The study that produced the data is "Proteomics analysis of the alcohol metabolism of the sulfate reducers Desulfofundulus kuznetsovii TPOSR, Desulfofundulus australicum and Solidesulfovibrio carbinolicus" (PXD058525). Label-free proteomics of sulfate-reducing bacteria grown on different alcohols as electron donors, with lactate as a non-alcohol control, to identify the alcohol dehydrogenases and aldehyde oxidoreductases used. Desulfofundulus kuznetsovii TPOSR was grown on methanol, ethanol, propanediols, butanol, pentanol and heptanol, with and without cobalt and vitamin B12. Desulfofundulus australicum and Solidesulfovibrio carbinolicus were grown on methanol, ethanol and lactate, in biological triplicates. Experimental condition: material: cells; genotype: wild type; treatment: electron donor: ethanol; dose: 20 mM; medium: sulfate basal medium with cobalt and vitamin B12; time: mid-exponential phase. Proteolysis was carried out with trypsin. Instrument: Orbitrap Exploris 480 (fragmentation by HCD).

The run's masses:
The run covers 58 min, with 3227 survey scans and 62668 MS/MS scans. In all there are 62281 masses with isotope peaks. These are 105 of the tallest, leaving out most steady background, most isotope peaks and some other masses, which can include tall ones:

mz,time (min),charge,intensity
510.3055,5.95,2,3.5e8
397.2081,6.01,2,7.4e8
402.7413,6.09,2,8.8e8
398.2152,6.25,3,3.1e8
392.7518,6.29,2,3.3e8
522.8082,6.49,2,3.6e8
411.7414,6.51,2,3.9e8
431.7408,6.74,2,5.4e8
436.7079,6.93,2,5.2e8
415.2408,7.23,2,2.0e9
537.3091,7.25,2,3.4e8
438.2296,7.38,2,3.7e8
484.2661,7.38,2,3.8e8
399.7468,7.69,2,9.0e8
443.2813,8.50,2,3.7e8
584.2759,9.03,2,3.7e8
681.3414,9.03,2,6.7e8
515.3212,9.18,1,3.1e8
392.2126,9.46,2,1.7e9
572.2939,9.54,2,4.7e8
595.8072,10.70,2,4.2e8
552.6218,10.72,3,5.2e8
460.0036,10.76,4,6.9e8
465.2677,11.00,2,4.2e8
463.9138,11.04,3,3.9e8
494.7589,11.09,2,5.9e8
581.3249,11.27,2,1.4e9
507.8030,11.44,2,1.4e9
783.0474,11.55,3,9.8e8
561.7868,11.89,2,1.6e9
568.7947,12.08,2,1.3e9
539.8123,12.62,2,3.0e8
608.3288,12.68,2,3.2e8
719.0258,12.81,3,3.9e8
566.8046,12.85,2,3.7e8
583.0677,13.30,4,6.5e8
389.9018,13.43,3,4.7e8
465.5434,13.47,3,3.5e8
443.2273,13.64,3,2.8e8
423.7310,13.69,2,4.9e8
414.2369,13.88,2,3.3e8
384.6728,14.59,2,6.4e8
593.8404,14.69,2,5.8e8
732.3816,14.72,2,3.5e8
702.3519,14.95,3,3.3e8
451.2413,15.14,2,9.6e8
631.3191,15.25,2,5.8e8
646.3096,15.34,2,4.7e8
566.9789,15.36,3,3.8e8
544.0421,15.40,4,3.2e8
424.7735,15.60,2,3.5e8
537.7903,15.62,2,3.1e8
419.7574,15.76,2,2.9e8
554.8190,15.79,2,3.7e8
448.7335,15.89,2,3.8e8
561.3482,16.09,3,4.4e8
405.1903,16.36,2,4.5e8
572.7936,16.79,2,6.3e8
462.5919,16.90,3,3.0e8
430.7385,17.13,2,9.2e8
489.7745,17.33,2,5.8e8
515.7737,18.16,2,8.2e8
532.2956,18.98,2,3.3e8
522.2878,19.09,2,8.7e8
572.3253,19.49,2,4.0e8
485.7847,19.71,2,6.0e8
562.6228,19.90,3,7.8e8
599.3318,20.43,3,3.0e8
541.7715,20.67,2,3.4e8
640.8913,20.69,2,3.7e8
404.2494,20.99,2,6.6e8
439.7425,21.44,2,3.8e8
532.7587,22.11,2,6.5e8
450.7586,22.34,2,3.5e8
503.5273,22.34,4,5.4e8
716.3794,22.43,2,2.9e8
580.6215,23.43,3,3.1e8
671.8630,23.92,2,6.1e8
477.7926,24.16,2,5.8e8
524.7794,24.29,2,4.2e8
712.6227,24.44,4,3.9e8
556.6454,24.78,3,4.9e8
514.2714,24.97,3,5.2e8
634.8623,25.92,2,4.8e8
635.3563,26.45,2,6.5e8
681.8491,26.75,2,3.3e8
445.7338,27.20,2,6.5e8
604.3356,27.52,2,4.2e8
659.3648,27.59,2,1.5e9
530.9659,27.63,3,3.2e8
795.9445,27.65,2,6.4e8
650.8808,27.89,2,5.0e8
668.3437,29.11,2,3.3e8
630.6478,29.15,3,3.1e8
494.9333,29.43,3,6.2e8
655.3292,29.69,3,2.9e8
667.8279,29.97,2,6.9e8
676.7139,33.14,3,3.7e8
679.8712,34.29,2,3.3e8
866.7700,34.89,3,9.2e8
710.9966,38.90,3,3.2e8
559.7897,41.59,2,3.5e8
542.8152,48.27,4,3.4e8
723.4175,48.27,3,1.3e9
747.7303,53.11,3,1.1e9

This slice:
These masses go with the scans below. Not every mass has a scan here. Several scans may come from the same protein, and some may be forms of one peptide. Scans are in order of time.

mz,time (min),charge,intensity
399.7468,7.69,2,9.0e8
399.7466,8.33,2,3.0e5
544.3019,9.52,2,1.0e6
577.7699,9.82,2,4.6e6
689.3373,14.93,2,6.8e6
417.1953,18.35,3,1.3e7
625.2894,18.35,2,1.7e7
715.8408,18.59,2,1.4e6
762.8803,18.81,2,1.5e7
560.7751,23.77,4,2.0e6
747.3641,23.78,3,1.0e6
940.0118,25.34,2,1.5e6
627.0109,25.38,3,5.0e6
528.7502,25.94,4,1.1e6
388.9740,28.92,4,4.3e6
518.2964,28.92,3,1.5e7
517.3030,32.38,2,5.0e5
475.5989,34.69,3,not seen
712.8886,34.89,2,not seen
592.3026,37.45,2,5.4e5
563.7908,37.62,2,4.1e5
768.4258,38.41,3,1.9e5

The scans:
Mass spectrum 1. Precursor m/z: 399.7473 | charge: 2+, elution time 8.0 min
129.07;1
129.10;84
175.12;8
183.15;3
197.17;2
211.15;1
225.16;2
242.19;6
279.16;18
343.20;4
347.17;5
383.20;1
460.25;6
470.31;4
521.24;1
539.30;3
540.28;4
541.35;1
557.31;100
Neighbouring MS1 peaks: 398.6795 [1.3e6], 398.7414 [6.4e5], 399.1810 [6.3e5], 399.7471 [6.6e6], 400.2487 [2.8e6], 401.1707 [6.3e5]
Identified fragments: 175.12: y(1) +R, 347.17: y(3) +GD, 460.25: y(4) +L, 557.31: y(5) +P, 279.16: y(5)^2+, 343.20: y(6)^2+ +K, 242.19: b(2) +LK, 539.30: y(5)-18, 540.28: y(5)-17, 225.16: b(2)-17, 183.15: internal PL-28, 211.15: internal PL, 383.20: internal PLGD
Best candidate: LKPLGDR (0.90)

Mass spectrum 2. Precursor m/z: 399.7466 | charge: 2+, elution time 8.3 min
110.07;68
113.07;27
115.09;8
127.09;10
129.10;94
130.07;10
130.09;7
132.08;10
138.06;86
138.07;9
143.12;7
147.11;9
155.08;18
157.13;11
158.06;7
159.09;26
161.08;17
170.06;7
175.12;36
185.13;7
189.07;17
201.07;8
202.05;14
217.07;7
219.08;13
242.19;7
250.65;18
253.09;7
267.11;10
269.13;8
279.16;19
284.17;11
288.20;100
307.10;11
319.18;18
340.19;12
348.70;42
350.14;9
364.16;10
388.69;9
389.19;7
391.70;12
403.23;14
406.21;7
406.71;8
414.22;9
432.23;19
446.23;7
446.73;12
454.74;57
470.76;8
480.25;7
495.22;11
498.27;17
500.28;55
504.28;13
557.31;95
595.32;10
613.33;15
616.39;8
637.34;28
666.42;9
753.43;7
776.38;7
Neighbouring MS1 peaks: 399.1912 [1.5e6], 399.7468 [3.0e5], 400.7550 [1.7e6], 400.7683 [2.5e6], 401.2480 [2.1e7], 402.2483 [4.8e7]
Identified fragments: 175.12: y(1) +R, 403.23: y(3) +VE, 557.31: y(5) +PG, 279.16: y(5)^2+, 242.19: b(2) +KL
Best candidate: KLPGVER (0.70)

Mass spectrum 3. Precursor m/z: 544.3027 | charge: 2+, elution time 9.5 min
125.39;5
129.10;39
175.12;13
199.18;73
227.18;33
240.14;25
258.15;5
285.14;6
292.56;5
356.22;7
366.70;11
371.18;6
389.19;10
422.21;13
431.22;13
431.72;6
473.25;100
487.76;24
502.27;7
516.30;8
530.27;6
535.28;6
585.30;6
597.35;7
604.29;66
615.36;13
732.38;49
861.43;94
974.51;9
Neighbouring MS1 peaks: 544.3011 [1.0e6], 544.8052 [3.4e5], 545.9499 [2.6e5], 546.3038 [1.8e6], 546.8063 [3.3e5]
Identified fragments: 175.12: y(1) +R, 473.25: y(4) +PSN, 604.29: y(5) +M, 732.38: y(6) +K, 366.70: y(6)^2+, 861.43: y(7) +E, 431.22: y(7)^2+, 974.51: y(8) +I, 487.76: y(8)^2+, 227.18: b(2) +II, 356.22: b(3) +E, 615.36: b(5) +KM, 422.21: y(7)-18^2+, 597.35: b(5)-18, 199.18: a(2), 240.14: internal EK-18, 258.15: internal EK, 389.19: internal EKM, 502.27: internal IEKM
Best candidate: IIEKMPSNR (0.99)

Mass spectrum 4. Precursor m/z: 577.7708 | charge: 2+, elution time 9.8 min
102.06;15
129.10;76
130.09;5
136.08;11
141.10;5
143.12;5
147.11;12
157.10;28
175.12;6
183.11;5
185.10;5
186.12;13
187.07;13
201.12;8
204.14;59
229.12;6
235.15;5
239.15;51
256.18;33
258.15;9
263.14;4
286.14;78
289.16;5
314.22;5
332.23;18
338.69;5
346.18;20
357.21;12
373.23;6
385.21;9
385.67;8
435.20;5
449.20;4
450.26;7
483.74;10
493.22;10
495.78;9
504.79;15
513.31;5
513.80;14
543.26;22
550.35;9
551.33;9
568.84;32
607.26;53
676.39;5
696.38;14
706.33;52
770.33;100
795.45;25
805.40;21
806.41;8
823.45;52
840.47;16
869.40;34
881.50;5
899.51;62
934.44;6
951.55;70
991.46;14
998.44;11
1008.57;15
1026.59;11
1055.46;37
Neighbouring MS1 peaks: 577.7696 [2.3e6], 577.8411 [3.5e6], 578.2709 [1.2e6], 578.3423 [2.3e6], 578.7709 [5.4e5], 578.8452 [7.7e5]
Identified fragments: 175.12: y(1) +R, 289.16: y(3) +GG, 346.18: y(4) +G, 493.22: y(5) +M[Oxidation], 607.26: y(6) +N, 770.33: y(7) +Y, 385.67: y(7)^2+, 869.40: y(8) +V, 435.20: y(8)^2+, 998.44: y(9) +E, 1055.46: y(10) +G, 157.10: b(2) +VG, 286.14: b(3) +E, 385.21: b(4) +V, 543.26: y(6)-64, 706.33: y(7)-64, 805.40: y(8)-64, 934.44: y(9)-64, 991.46: y(10)-64, 129.10: a(2), 258.15: a(3), 357.21: a(4), 102.06: Imm-E, 136.08: Imm-Y
Best candidate: VGEVYNM[Oxidation]GGGR (0.99)
Further peaks fit a co-eluting peptide: VRPPEPFKGK/2 at m/z 577.84, with 147.11: y(1), 204.14: y(2), 256.18: b(2), 332.23: y(3), 823.45: b(7), 899.51: y(8), 951.55: b(8), 1008.57: b(9)

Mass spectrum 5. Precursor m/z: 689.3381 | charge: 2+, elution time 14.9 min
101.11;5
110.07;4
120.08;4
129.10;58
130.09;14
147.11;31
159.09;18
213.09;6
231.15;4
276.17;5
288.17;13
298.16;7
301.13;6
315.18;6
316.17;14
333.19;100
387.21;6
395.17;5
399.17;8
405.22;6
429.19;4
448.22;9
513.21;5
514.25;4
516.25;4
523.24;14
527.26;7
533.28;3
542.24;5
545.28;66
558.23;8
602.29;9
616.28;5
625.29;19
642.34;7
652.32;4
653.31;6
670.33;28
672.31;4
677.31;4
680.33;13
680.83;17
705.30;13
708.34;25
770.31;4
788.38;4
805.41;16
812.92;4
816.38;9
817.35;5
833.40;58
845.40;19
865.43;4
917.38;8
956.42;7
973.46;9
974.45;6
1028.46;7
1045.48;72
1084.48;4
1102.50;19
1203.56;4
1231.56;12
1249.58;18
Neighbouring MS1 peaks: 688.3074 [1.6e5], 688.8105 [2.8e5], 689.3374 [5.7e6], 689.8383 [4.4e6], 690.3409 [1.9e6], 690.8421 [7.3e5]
Identified fragments: 147.11: y(1) +K, 333.19: y(2) +W, 448.22: y(3) +D, 545.28: y(4) +P, 708.34: y(5) +Y, 845.40: y(6) +H, 973.46: y(7) +Q, 1102.50: y(8) +E, 1249.58: y(9) +F, 625.29: y(9)^2+, 276.17: b(2) +KF, 533.28: b(4) +EQ, 670.33: b(5) +H, 833.40: b(6) +Y, 1045.48: b(8) +PD, 523.24: b(8)^2+, 1231.56: b(9) +W, 616.28: b(9)^2+, 129.10: y(1)-18, 130.09: y(1)-17, 315.18: y(2)-18, 316.17: y(2)-17, 527.26: y(4)-18, 956.42: y(7)-17, 387.21: b(3)-18, 516.25: b(4)-17, 652.32: b(5)-18, 653.31: b(5)-17, 816.38: b(6)-17, 1028.46: b(8)-17, 101.11: a(1), 642.34: a(5), 805.41: a(6), 1203.56: a(9), 680.33: prec-18^2+, 680.83: prec-17^2+, 213.09: internal PD, 301.13: internal HY, 395.17: internal EQH, 399.17: internal PDW, 429.19: internal QHY, 513.21: internal HYPD, 542.24: internal FEQH, 558.23: internal EQHY, 110.07: Imm-H, 120.08: Imm-F, 159.09: Imm-W
Best candidate: KFEQHYPDWK (0.99)

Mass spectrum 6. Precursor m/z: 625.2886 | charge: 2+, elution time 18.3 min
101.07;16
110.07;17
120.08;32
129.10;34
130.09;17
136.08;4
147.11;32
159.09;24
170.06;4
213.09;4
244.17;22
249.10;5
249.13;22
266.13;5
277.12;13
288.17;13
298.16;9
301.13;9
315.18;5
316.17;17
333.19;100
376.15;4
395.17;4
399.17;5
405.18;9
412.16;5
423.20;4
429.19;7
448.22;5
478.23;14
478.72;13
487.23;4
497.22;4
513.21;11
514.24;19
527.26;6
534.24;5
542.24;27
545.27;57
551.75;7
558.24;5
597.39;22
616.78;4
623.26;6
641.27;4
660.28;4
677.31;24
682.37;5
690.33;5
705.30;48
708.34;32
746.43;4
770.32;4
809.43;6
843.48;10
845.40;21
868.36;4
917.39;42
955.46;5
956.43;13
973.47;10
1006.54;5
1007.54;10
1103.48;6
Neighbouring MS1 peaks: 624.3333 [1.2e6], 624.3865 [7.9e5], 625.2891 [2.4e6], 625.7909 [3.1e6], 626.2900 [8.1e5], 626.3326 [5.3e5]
Against scan 5, the neutral mass is about 128.10 Da lighter. Recurring here: scan 5's y(1), y(2), y(3), y(4), y(5), y(6) and y(7). Moved by the same mass: that scan's b(4) to 405.18 (b(3) here), b(5) to 542.24 (b(4) here), b(6) to 705.30 (b(5) here), b(8) to 917.39 (b(7) here), b(9) to 1103.48 (b(8) here).
Identified fragments: 147.11: y(1) +K, 333.19: y(2) +W, 448.22: y(3) +D, 545.27: y(4) +P, 708.34: y(5) +Y, 845.40: y(6) +H, 423.20: y(6)^2+, 973.47: y(7) +Q, 487.23: y(7)^2+, 551.75: y(8)^2+ +E, 277.12: b(2) +FE, 405.18: b(3) +Q, 542.24: b(4) +H, 705.30: b(5) +Y, 917.39: b(7) +PD, 1103.48: b(8) +W, 129.10: y(1)-18, 130.09: y(1)-17, 315.18: y(2)-18, 316.17: y(2)-17, 527.26: y(4)-18, 690.33: y(5)-18, 956.43: y(7)-17, 478.23: y(7)-18^2+, 478.72: y(7)-17^2+, 249.13: a(2), 514.24: a(4), 677.31: a(5), 616.78: prec-17^2+, 213.09: internal PD, 266.13: internal QH, 301.13: internal HY, 376.15: internal YPD, 395.17: internal EQH, 399.17: internal PDW, 429.19: internal QHY, 513.21: internal HYPD, 101.07: Imm-Q, 110.07: Imm-H, 120.08: Imm-F, 136.08: Imm-Y, 159.09: Imm-W
Best candidate: FEQHYPDWK (0.99)

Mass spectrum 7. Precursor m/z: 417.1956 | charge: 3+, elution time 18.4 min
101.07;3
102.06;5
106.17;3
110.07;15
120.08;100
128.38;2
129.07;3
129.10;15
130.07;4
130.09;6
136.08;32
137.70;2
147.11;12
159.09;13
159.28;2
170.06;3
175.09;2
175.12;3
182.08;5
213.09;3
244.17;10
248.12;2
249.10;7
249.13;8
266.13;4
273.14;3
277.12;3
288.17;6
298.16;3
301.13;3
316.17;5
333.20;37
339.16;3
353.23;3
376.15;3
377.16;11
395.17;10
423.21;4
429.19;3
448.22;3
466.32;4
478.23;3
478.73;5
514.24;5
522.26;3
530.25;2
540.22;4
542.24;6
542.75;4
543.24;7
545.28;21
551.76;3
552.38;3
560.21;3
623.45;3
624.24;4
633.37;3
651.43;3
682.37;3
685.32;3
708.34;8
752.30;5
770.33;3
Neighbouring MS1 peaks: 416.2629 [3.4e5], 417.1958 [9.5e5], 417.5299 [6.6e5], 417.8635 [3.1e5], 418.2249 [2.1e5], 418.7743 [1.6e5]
The same neutral mass as scan 6, in a different charge state and at about the same time. Recurring here: scan 6's b(4), y(1), y(2), y(3), y(4), y(5), y(6)^2+ and y(8)^2+.
Identified fragments: 147.11: y(1) +K, 333.20: y(2) +W, 448.22: y(3) +D, 545.28: y(4) +P, 273.14: y(4)^2+, 708.34: y(5) +Y, 423.21: y(6)^2+ +H, 551.76: y(8)^2+ +EQ, 277.12: b(2) +FE, 542.24: b(4) +QH, 129.10: y(1)-18, 130.09: y(1)-17, 316.17: y(2)-17, 478.23: y(7)-18^2+, 478.73: y(7)-17^2+, 542.75: y(8)-18^2+, 543.24: y(8)-17^2+, 249.13: a(2), 514.24: a(4), 213.09: internal PD, 266.13: internal QH, 301.13: internal HY, 376.15: internal YPD, 377.16: internal EQH-18, 395.17: internal EQH, 101.07: Imm-Q, 102.06: Imm-E, 110.07: Imm-H, 120.08: Imm-F, 136.08: Imm-Y, 159.09: Imm-W
Best candidate: FEQHYPDWK (0.99)

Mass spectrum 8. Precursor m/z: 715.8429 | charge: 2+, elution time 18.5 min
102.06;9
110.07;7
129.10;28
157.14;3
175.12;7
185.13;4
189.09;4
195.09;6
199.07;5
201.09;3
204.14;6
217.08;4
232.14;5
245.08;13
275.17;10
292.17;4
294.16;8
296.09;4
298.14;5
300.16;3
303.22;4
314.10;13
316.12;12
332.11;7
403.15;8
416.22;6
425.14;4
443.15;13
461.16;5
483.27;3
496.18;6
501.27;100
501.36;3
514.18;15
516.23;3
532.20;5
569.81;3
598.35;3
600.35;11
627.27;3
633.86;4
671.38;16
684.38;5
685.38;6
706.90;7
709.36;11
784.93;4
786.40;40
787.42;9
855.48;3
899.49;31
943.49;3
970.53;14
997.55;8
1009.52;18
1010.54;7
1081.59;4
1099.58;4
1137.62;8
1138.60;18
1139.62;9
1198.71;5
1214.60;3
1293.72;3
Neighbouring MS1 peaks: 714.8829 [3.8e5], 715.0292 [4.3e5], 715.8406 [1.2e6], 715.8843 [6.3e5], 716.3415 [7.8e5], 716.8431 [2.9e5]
Identified fragments: 204.14: y(2) +GK, 275.17: y(3) +A, 501.27: y(5) +PE, 600.35: y(6) +V, 671.38: y(7) +A, 786.40: y(8) +D, 899.49: y(9) +L, 970.53: y(10) +A, 1099.58: y(11) +E, 1214.60: y(12) +D, 217.08: b(2) +ES, 332.11: b(3) +D, 461.16: b(4) +E, 532.20: b(5) +A, 129.10: y(1)-18, 483.27: y(5)-18, 199.07: b(2)-18, 314.10: b(3)-18, 443.15: b(4)-18, 514.18: b(5)-18, 627.27: b(6)-18, 102.06: a(1), 189.09: a(2), 157.14: internal AL-28, 185.13: internal AL, 201.09: internal EA, 245.08: internal DE, 298.14: internal PEA, 300.16: internal ALD, 316.12: internal DEA, 403.15: internal SDEA
Best candidate: ESDEALDAVPEAGK (0.99)

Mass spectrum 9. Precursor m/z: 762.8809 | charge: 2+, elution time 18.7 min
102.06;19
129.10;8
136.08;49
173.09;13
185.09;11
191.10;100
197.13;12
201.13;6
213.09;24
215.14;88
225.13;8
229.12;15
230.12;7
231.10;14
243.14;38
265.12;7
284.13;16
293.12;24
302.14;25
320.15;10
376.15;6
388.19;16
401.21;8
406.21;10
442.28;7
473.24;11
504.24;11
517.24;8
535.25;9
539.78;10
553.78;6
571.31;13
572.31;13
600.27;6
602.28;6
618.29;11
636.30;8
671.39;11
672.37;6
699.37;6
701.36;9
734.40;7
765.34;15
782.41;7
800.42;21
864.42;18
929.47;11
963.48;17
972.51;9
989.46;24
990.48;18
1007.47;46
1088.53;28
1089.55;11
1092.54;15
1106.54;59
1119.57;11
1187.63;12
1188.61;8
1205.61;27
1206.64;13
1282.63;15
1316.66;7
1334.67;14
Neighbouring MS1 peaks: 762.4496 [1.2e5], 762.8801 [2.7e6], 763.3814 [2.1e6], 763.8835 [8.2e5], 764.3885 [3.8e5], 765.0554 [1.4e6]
Identified fragments: 191.10: y(2) +TA, 320.15: y(3) +E, 1119.57: y(10), 1282.63: y(11) +Y, 243.14: b(2) +EI, 406.21: b(3) +Y, 535.25: b(4) +E, 636.30: b(5) +T, 1007.47: b(8) +QKD, 504.24: b(8)^2+, 1106.54: b(9) +V, 553.78: b(9)^2+, 1205.61: b(10) +V, 1334.67: b(11) +E, 173.09: y(2)-18, 302.14: y(3)-18, 401.21: y(4)-18, 972.51: y(9)-18, 225.13: b(2)-18, 388.19: b(3)-18, 517.24: b(4)-18, 618.29: b(5)-18, 989.46: b(8)-18, 1088.53: b(9)-18, 1187.63: b(10)-18, 1188.61: b(10)-17, 1316.66: b(11)-18, 102.06: a(1), 215.14: a(2), 201.13: internal VE-28, 213.09: internal ET-18, 229.12: internal VE, 230.12: internal TQ, 231.10: internal ET, 265.12: internal YE-28, 293.12: internal YE, 473.24: internal TQKD, 136.08: Imm-Y
Best candidate: EIYETQKDVVETA (0.99)

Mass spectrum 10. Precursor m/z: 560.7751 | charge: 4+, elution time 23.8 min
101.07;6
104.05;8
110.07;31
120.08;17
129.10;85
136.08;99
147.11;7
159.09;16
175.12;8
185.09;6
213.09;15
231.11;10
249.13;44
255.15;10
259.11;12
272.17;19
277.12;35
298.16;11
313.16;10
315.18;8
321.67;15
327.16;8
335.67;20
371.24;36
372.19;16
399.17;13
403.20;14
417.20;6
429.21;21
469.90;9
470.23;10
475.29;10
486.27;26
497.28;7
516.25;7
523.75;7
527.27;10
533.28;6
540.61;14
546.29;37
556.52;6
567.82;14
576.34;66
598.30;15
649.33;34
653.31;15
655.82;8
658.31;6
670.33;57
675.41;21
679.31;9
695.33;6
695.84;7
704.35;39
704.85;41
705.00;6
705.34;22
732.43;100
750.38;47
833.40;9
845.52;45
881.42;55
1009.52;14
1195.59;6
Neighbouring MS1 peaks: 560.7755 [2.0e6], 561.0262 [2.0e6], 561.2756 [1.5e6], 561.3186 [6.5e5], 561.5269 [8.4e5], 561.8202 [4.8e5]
Against scan 5, this peptide measures about 862.41 Da heavier. Recurring here: that scan's b(4), b(5) and b(6). Moved by the same mass: scan 5's y(1) to 1009.52 (y(8) here), y(2) to 1195.59 (y(9) here).
Identified fragments: 175.12: y(1) +R, 272.17: y(2) +P, 371.24: y(3) +V, 486.27: y(4) +D, 649.33: y(5) +Y, 750.38: y(6) +T, 881.42: y(7) +M, 1009.52: y(8) +K, 1195.59: y(9) +W, 598.30: y(9)^2+, 655.82: y(10)^2+ +D, 704.35: y(11)^2+ +P, 469.90: y(11)^3+, 533.28: b(4), 670.33: b(5) +H, 335.67: b(5)^2+, 833.40: b(6) +Y, 417.20: b(6)^2+, 255.15: y(2)-17, 695.33: y(11)-18^2+, 516.25: b(4)-17, 653.31: b(5)-17, 327.16: b(5)-17^2+, 556.52: prec-17^4+, 185.09: internal PD-28, 213.09: internal PD, 315.18: internal WK, 399.17: internal PDW, 527.27: internal PDWK, 658.31: internal PDWKM, 101.07: Imm-Q, 104.05: Imm-M, 110.07: Imm-H, 120.08: Imm-F, 136.08: Imm-Y, 159.09: Imm-W, 470.23: y(11)^3+ isotope, 695.84: y(11)-18^2+ isotope, 704.85: y(11)^2+ isotope
Best candidate: KFEQHYPDWKMTYDVPR (0.99)
Further peaks fit a co-eluting peptide: EFLGVTTQVK/2 at m/z 561.32, with 147.11: y(1), 277.12: b(2), 475.29: y(4), 576.34: y(5), 675.41: y(6), 732.43: y(7), 845.52: y(8)

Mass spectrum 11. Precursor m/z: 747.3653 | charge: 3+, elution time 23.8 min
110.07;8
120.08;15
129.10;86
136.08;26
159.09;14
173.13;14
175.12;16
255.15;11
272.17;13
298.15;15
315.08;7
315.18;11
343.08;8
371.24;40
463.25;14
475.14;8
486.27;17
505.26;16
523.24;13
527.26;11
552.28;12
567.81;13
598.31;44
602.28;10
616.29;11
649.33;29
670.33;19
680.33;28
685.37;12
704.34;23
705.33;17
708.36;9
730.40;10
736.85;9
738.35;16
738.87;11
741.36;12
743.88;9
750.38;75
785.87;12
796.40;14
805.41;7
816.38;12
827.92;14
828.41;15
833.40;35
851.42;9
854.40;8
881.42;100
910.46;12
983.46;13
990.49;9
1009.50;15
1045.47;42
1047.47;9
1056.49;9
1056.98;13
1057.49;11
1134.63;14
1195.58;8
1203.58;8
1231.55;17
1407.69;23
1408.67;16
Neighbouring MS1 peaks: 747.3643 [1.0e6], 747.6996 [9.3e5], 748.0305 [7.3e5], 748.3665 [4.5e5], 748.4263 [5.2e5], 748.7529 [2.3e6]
The same neutral mass as scan 10, at another charge and at about the same time. The peaks in common include that scan's y(4), y(5), y(6), y(7), y(8), y(9), y(9)^2+ and y(11)^2+.
Identified fragments: 175.12: y(1) +R, 272.17: y(2) +P, 371.24: y(3) +V, 486.27: y(4) +D, 649.33: y(5) +Y, 750.38: y(6) +T, 881.42: y(7) +M, 1009.50: y(8) +K, 505.26: y(8)^2+, 1195.58: y(9) +W, 598.31: y(9)^2+, 1407.69: y(11) +PD, 704.34: y(11)^2+, 785.87: y(12)^2+ +Y, 854.40: y(13)^2+ +H, 1056.49: y(16)^2+ +FEQ, 670.33: b(5), 833.40: b(6) +Y, 1045.47: b(8) +PD, 523.24: b(8)^2+, 1231.55: b(9) +W, 616.29: b(9)^2+, 680.33: b(10)^2+ +K, 255.15: y(2)-17, 1047.47: y(16)-18^2+, 816.38: b(6)-17, 736.85: b(11)-18^2+, 805.41: a(6), 741.36: prec-18^3+, 315.18: internal WK, 527.26: internal PDWK, 110.07: Imm-H, 120.08: Imm-F, 136.08: Imm-Y, 159.09: Imm-W
Best candidate: KFEQHYPDWKMTYDVPR (0.99)

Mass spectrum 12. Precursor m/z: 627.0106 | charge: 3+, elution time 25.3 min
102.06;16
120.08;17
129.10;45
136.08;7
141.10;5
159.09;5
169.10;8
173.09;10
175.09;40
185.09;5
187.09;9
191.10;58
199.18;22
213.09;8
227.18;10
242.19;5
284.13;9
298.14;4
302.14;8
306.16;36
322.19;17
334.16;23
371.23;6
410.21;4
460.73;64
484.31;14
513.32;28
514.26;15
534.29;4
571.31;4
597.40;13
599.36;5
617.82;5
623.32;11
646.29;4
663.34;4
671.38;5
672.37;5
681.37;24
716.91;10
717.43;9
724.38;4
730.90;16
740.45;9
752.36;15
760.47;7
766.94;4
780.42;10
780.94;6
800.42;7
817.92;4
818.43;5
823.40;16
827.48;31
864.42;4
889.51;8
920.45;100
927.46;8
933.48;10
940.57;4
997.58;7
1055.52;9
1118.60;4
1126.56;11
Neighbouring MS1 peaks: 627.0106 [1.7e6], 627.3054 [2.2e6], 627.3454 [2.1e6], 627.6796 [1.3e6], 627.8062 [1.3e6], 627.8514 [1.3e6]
Compared with scan 9, this peptide measures about 354.26 Da heavier. Shared peaks include that scan's y(2). Shifted by that mass, divided by the ion's charge: that scan's b(2) to 597.40 (b(5) here), b(3) to 760.47 (b(6) here), b(4) to 889.51 (b(7) here), b(8)^2+ to 681.37 (b(11)^2+ here), b(9)^2+ to 730.90 (b(12)^2+ here).
Identified fragments: 191.10: y(2) +TA, 227.18: b(2) +IL, 484.31: b(4) +KE, 597.40: b(5) +I, 760.47: b(6) +Y, 889.51: b(7) +E, 681.37: b(11)^2+, 730.90: b(12)^2+ +V, 173.09: y(2)-18, 302.14: y(3)-18, 817.92: y(14)-18^2+, 672.37: b(11)-18^2+, 199.18: a(2), 371.23: internal LKE, 534.29: internal KEIY, 102.06: Imm-E, 136.08: Imm-Y
Best candidate: ILKEIYETQKDVVETA (0.99)
Further peaks fit a co-eluting peptide: FWPAEGYQAGK/2 at m/z 627.30, with 334.16: b(2), 623.32: y(6), 752.36: y(7), 823.40: y(8), 920.45: y(9)

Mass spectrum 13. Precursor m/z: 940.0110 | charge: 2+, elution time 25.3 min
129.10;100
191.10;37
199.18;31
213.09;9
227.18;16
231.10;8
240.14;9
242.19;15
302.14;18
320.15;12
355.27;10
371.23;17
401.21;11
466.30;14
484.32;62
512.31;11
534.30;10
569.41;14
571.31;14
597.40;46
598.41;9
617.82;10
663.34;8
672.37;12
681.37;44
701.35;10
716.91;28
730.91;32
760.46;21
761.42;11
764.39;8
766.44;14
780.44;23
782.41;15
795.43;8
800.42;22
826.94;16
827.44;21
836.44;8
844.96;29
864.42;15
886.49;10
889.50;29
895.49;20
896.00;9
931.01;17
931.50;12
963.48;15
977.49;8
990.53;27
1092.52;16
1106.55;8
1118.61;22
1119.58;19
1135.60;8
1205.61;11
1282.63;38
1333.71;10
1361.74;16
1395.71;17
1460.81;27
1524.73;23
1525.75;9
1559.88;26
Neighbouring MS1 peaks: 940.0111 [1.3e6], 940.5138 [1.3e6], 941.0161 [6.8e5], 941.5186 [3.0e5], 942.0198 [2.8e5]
Same neutral mass as scan 12, at another charge and at about the same time. Shared peaks include scan 12's b(2), b(4), b(5), b(6), b(7), b(11)^2+, b(12)^2+ and y(2).
Identified fragments: 191.10: y(2) +TA, 320.15: y(3) +E, 990.53: y(9), 1119.58: y(10) +E, 1282.63: y(11) +Y, 1395.71: y(12) +I, 1524.73: y(13) +E, 826.94: y(14)^2+ +K, 227.18: b(2) +IL, 355.27: b(3) +K, 484.32: b(4) +E, 597.40: b(5) +I, 760.46: b(6) +Y, 889.50: b(7) +E, 1118.61: b(9) +TQ, 1361.74: b(11) +KD, 681.37: b(11)^2+, 1460.81: b(12) +V, 730.91: b(12)^2+, 1559.88: b(13) +V, 780.44: b(13)^2+, 844.96: b(14)^2+ +E, 895.49: b(15)^2+ +T, 302.14: y(3)-18, 401.21: y(4)-18, 466.30: b(4)-18, 672.37: b(11)-18^2+, 836.44: b(14)-17^2+, 886.49: b(15)-18^2+, 199.18: a(2), 569.41: a(5), 931.01: prec-18^2+, 931.50: prec-17^2+, 213.09: internal ET-18, 231.10: internal ET, 242.19: internal LK, 371.23: internal LKE, 534.30: internal KEIY, 827.44: y(14)^2+ isotope
Best candidate: ILKEIYETQKDVVETA (0.99)

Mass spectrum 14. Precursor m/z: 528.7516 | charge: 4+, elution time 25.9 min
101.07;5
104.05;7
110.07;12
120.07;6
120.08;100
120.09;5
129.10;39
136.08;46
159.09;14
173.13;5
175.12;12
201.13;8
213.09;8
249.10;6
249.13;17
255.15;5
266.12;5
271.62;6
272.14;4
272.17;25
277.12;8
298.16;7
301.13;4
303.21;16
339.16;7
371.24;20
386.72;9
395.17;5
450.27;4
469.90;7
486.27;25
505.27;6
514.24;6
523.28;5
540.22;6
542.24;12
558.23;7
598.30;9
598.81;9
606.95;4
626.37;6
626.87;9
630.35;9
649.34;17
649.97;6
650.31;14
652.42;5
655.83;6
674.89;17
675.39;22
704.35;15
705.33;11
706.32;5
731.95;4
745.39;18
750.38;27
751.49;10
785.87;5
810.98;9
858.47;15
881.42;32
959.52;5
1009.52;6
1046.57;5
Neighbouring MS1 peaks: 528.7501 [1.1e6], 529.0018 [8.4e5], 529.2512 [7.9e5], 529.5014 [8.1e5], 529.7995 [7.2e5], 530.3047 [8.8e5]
Relative to scan 10, this peptide measures about 128.09 Da lighter. Shared peaks include that scan's y(5), y(6), y(7), y(8), y(9)^2+, y(10)^2+, y(11)^2+ and y(11)^3+. Shifted by that mass, divided by the ion's charge: that scan's b(5) to 542.24 (b(4) here), b(5)^2+ to 271.62 (b(4)^2+ here).
Identified fragments: 175.12: y(1) +R, 272.17: y(2) +P, 371.24: y(3) +V, 486.27: y(4) +D, 649.34: y(5) +Y, 750.38: y(6) +T, 881.42: y(7) +M, 1009.52: y(8) +K, 505.27: y(8)^2+, 598.30: y(9)^2+ +W, 655.83: y(10)^2+ +D, 704.35: y(11)^2+ +P, 469.90: y(11)^3+, 785.87: y(12)^2+ +Y, 277.12: b(2) +FE, 542.24: b(4) +QH, 271.62: b(4)^2+, 255.15: y(2)-17, 249.13: a(2), 514.24: a(4), 213.09: internal PD, 266.12: internal QH, 301.13: internal HY, 395.17: internal EQH, 558.23: internal EQHY, 101.07: Imm-Q, 104.05: Imm-M, 110.07: Imm-H, 120.08: Imm-F, 136.08: Imm-Y, 159.09: Imm-W
Best candidate: FEQHYPDWKMTYDVPR (0.99)

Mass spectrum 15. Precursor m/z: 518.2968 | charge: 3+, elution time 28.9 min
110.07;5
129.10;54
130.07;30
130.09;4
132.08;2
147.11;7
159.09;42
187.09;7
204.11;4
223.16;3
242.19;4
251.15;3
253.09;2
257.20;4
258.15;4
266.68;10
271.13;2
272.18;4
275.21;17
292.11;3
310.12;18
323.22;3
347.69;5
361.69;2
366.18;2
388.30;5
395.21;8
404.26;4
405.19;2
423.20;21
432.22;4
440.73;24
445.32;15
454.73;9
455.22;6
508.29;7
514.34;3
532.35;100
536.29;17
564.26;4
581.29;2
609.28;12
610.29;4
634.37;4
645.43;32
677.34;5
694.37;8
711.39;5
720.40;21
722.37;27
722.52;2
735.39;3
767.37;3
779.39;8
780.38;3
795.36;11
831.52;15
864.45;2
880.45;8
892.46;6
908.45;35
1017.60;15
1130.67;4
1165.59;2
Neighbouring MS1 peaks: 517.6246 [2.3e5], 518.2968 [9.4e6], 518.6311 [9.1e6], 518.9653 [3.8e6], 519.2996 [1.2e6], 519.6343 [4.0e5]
Identified fragments: 147.11: y(1) +K, 275.21: y(2) +K, 388.30: y(3) +L, 445.32: y(4) +G, 223.16: y(4)^2+, 532.35: y(5) +S, 266.68: y(5)^2+, 645.43: y(6) +I, 323.22: y(6)^2+, 831.52: y(7) +W, 1017.60: y(8) +W, 1130.67: y(9) +I, 634.37: y(10)^2+ +H, 720.40: y(12)^2+ +GD, 423.20: b(4), 536.29: b(5) +I, 722.37: b(6) +W, 361.69: b(6)^2+, 908.45: b(7) +W, 454.73: b(7)^2+, 1165.59: b(10) +ISG, 129.10: y(1)-18, 130.09: y(1)-17, 257.20: y(2)-18, 514.34: y(5)-18, 711.39: y(12)-18^2+, 405.19: b(4)-18, 258.15: a(3), 395.21: a(4), 508.29: a(5), 694.37: a(6), 880.45: a(7), 242.19: internal LK, 251.15: internal HI, 253.09: internal DH, 310.12: internal GDH, 366.18: internal DHI, 110.07: Imm-H, 159.09: Imm-W
Best candidate: IGDHIWWISGLKK (0.99)

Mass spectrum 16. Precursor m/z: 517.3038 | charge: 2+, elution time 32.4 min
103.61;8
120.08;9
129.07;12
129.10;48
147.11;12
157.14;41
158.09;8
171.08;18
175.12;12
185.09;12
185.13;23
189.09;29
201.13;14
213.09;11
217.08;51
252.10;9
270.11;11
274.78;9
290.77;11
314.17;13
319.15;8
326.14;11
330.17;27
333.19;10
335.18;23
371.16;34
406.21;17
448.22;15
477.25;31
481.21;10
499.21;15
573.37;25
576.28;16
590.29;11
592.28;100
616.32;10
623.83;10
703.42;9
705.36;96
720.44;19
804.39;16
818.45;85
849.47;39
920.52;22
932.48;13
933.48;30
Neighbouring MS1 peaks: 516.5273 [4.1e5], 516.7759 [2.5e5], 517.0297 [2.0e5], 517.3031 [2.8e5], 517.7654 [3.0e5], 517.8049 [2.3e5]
Identified fragments: 147.11: y(1) +K, 573.37: y(5), 720.44: y(6) +F, 849.47: y(7) +E, 920.52: y(8) +A, 185.13: b(2) +LA, 314.17: b(3) +E, 129.10: y(1)-18, 703.42: y(6)-17, 157.14: a(2), 120.08: Imm-F
Best candidate: LAEFLAELK (0.90)
Further peaks fit a co-eluting peptide: AGKFETLADVVKEVGADSAR/4 at m/z 516.53, with 129.07: b(2), 175.12: y(1), 333.19: y(3), 448.22: y(4), 576.28: y(6), 804.39: y(8), 818.45: b(8), 933.48: b(9)

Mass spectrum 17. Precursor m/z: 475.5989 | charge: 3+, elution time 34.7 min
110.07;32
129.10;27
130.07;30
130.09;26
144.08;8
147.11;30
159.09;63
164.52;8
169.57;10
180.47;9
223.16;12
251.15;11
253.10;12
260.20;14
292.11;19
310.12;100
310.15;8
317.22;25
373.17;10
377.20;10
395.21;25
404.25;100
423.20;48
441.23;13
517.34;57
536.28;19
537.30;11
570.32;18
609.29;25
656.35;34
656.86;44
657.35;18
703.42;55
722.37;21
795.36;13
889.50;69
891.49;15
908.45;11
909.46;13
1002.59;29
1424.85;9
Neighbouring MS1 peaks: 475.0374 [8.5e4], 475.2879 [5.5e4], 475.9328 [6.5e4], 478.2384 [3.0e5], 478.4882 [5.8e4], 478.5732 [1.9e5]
Relative to scan 15, this peptide measures about 128.09 Da lighter. The peaks in common include scan 15's b(4), b(5), b(6), b(7) and y(1). Shifted by that mass: that scan's y(3) to 260.20 (y(2) here), y(4) to 317.22 (y(3) here), y(5) to 404.25 (y(4) here), y(6) to 517.34 (y(5) here), y(7) to 703.42 (y(6) here).
Identified fragments: 147.11: y(1) +K, 260.20: y(2) +L, 317.22: y(3) +G, 404.25: y(4) +S, 517.34: y(5) +I, 703.42: y(6) +W, 889.50: y(7) +W, 1002.59: y(8) +I, 570.32: y(9)^2+ +H, 656.35: y(11)^2+ +GD, 423.20: b(4), 536.28: b(5) +I, 722.37: b(6) +W, 908.45: b(7) +W, 129.10: y(1)-18, 130.09: y(1)-17, 395.21: a(4), 223.16: internal HI-28, 251.15: internal HI, 253.10: internal DH, 310.12: internal GDH, 373.17: internal WW, 110.07: Imm-H, 159.09: Imm-W, 656.86: y(11)^2+ isotope
Best candidate: IGDHIWWISGLK (0.99)

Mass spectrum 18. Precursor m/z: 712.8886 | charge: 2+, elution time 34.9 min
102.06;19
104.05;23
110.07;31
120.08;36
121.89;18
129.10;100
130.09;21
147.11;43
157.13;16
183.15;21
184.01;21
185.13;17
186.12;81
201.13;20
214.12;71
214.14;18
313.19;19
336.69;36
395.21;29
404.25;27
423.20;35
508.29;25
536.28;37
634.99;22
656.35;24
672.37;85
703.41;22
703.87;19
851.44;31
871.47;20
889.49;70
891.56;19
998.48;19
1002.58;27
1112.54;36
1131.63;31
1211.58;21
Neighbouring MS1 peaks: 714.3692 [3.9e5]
Same neutral mass as scan 17, in a different charge state and at about the same time. Recurring here: that scan's b(4), b(5), y(1), y(4), y(6), y(7), y(8) and y(11)^2+.
Identified fragments: 147.11: y(1) +K, 404.25: y(4) +SGL, 703.41: y(6) +WI, 889.49: y(7) +W, 1002.58: y(8) +I, 656.35: y(11)^2+ +GDH, 423.20: b(4), 536.28: b(5) +I, 129.10: y(1)-18, 130.09: y(1)-17, 871.47: y(7)-18, 508.29: a(5), 110.07: Imm-H
Best candidate: IGDHIWWISGLK (0.90)

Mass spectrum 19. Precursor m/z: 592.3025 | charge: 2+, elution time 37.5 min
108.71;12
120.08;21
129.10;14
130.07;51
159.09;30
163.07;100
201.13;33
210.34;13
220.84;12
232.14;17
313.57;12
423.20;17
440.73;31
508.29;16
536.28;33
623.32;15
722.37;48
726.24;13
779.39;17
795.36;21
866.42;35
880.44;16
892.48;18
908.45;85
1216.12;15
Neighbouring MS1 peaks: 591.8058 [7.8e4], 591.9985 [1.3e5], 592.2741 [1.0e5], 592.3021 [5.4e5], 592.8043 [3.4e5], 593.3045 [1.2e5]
Compared with scan 18, the neutral mass is about 241.17 Da lighter. Shared peaks include scan 18's b(4) and b(5). Shifted by that mass: that scan's y(4) to 163.07 (y(2) here).
Identified fragments: 163.07: y(2) +SG, 423.20: b(4), 536.28: b(5) +I, 722.37: b(6) +W, 908.45: b(7) +W, 440.73: y(7)-18^2+, 508.29: a(5), 201.13: internal IS, 159.09: Imm-W
Best candidate: IGDHIWWISG (0.99)

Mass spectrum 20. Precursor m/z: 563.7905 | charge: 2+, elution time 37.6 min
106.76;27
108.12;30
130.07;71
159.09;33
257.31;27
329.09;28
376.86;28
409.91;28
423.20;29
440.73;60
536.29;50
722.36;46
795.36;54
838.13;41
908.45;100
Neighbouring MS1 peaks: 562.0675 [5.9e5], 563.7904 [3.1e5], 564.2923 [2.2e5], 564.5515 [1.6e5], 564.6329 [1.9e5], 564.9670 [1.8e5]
Compared with scan 19, this peptide measures about 57.02 Da lighter. Shared peaks include that scan's b(4), b(5), b(6) and b(7).
Identified fragments: 423.20: b(4), 536.29: b(5) +I, 722.36: b(6) +W, 908.45: b(7) +W, 159.09: Imm-W
Best candidate: IGDHIWWIS (0.99)

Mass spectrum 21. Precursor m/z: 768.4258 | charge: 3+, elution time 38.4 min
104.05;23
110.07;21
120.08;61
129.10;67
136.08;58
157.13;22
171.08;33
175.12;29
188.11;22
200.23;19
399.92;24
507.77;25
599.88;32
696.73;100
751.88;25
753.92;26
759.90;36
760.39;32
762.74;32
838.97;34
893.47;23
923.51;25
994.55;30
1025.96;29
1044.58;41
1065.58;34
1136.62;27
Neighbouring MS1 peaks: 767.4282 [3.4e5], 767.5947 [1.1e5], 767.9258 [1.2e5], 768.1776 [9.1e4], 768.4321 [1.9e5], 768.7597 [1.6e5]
Identified fragments: 175.12: y(1) +R, 923.51: y(8), 994.55: y(9) +A, 1065.58: y(10) +A, 1136.62: y(11) +A, 753.92: y(15)^2+, 838.97: y(17)^2+ +GL, 1044.58: y(22)^2+, 696.73: y(22)^3+, 188.11: a(2), 762.74: prec-17^3+, 110.07: Imm-H
Best candidate: NTPGSGLGLSLVAAAAGLHQAELR (0.90)

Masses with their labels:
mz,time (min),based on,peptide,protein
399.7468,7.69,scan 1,LKPLGDR,-
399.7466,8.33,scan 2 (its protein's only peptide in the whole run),KLPGVER (uncertain),"adhE, if the peptide is right (rests on one peptide)"
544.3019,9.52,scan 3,IIEKMPSNR,Lysylphosphatidylglycerol synthetase (A0A4P6I200)
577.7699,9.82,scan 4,VGEVYNM[Oxidation]GGGR,NAD-dependent epimerase (A0A4P6HGZ1)
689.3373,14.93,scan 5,KFEQHYPDWK,NAD-dependent epimerase (A0A4P6HGZ1)
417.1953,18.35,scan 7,FEQHYPDWK,NAD-dependent epimerase (A0A4P6HGZ1)
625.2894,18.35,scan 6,FEQHYPDWK,NAD-dependent epimerase (A0A4P6HGZ1)
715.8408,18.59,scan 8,ESDEALDAVPEAGK,Lysylphosphatidylglycerol synthetase (A0A4P6I200)
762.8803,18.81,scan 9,EIYETQKDVVETA,NAD-dependent epimerase (A0A4P6HGZ1)
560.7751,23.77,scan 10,KFEQHYPDWKMTYDVPR,NAD-dependent epimerase (A0A4P6HGZ1)
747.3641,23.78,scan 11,KFEQHYPDWKMTYDVPR,NAD-dependent epimerase (A0A4P6HGZ1)
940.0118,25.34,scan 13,ILKEIYETQKDVVETA,NAD-dependent epimerase (A0A4P6HGZ1)
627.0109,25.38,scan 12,ILKEIYETQKDVVETA,NAD-dependent epimerase (A0A4P6HGZ1)
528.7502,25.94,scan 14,FEQHYPDWKMTYDVPR,NAD-dependent epimerase (A0A4P6HGZ1)
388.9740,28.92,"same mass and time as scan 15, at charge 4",IGDHIWWISGLKK,NAD-dependent epimerase (A0A4P6HGZ1)
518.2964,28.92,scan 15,IGDHIWWISGLKK,NAD-dependent epimerase (A0A4P6HGZ1)
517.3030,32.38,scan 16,LAEFLAELK,Lysylphosphatidylglycerol synthetase (A0A4P6I200)
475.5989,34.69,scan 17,IGDHIWWISGLK,NAD-dependent epimerase (A0A4P6HGZ1)
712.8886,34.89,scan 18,IGDHIWWISGLK,NAD-dependent epimerase (A0A4P6HGZ1)
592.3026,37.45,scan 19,IGDHIWWISG,NAD-dependent epimerase (A0A4P6HGZ1)
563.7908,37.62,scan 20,IGDHIWWIS,NAD-dependent epimerase (A0A4P6HGZ1)
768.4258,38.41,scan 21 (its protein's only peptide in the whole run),NTPGSGLGLSLVAAAAGLHQAELR,histidine kinase (A0A4P6HHC9) (rests on one peptide)

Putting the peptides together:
- Scans 3, 8 and 16: 3 peptides of Lysylphosphatidylglycerol synthetase (C3Y92_11655, A0A4P6I200, Solidesulfovibrio carbinolicus). These scans cover residues 172-189 and 312-325 of its 325 residues.
- Scans 4, 5, 6, 7, 9, 10, 11, 12, 13, 14, 15, 17, 18, 19 and 20: 11 peptides of NAD-dependent epimerase (C3Y92_03590, A0A4P6HGZ1, Solidesulfovibrio carbinolicus). These scans cover residues 270-280 and 311-355 of its 355 residues.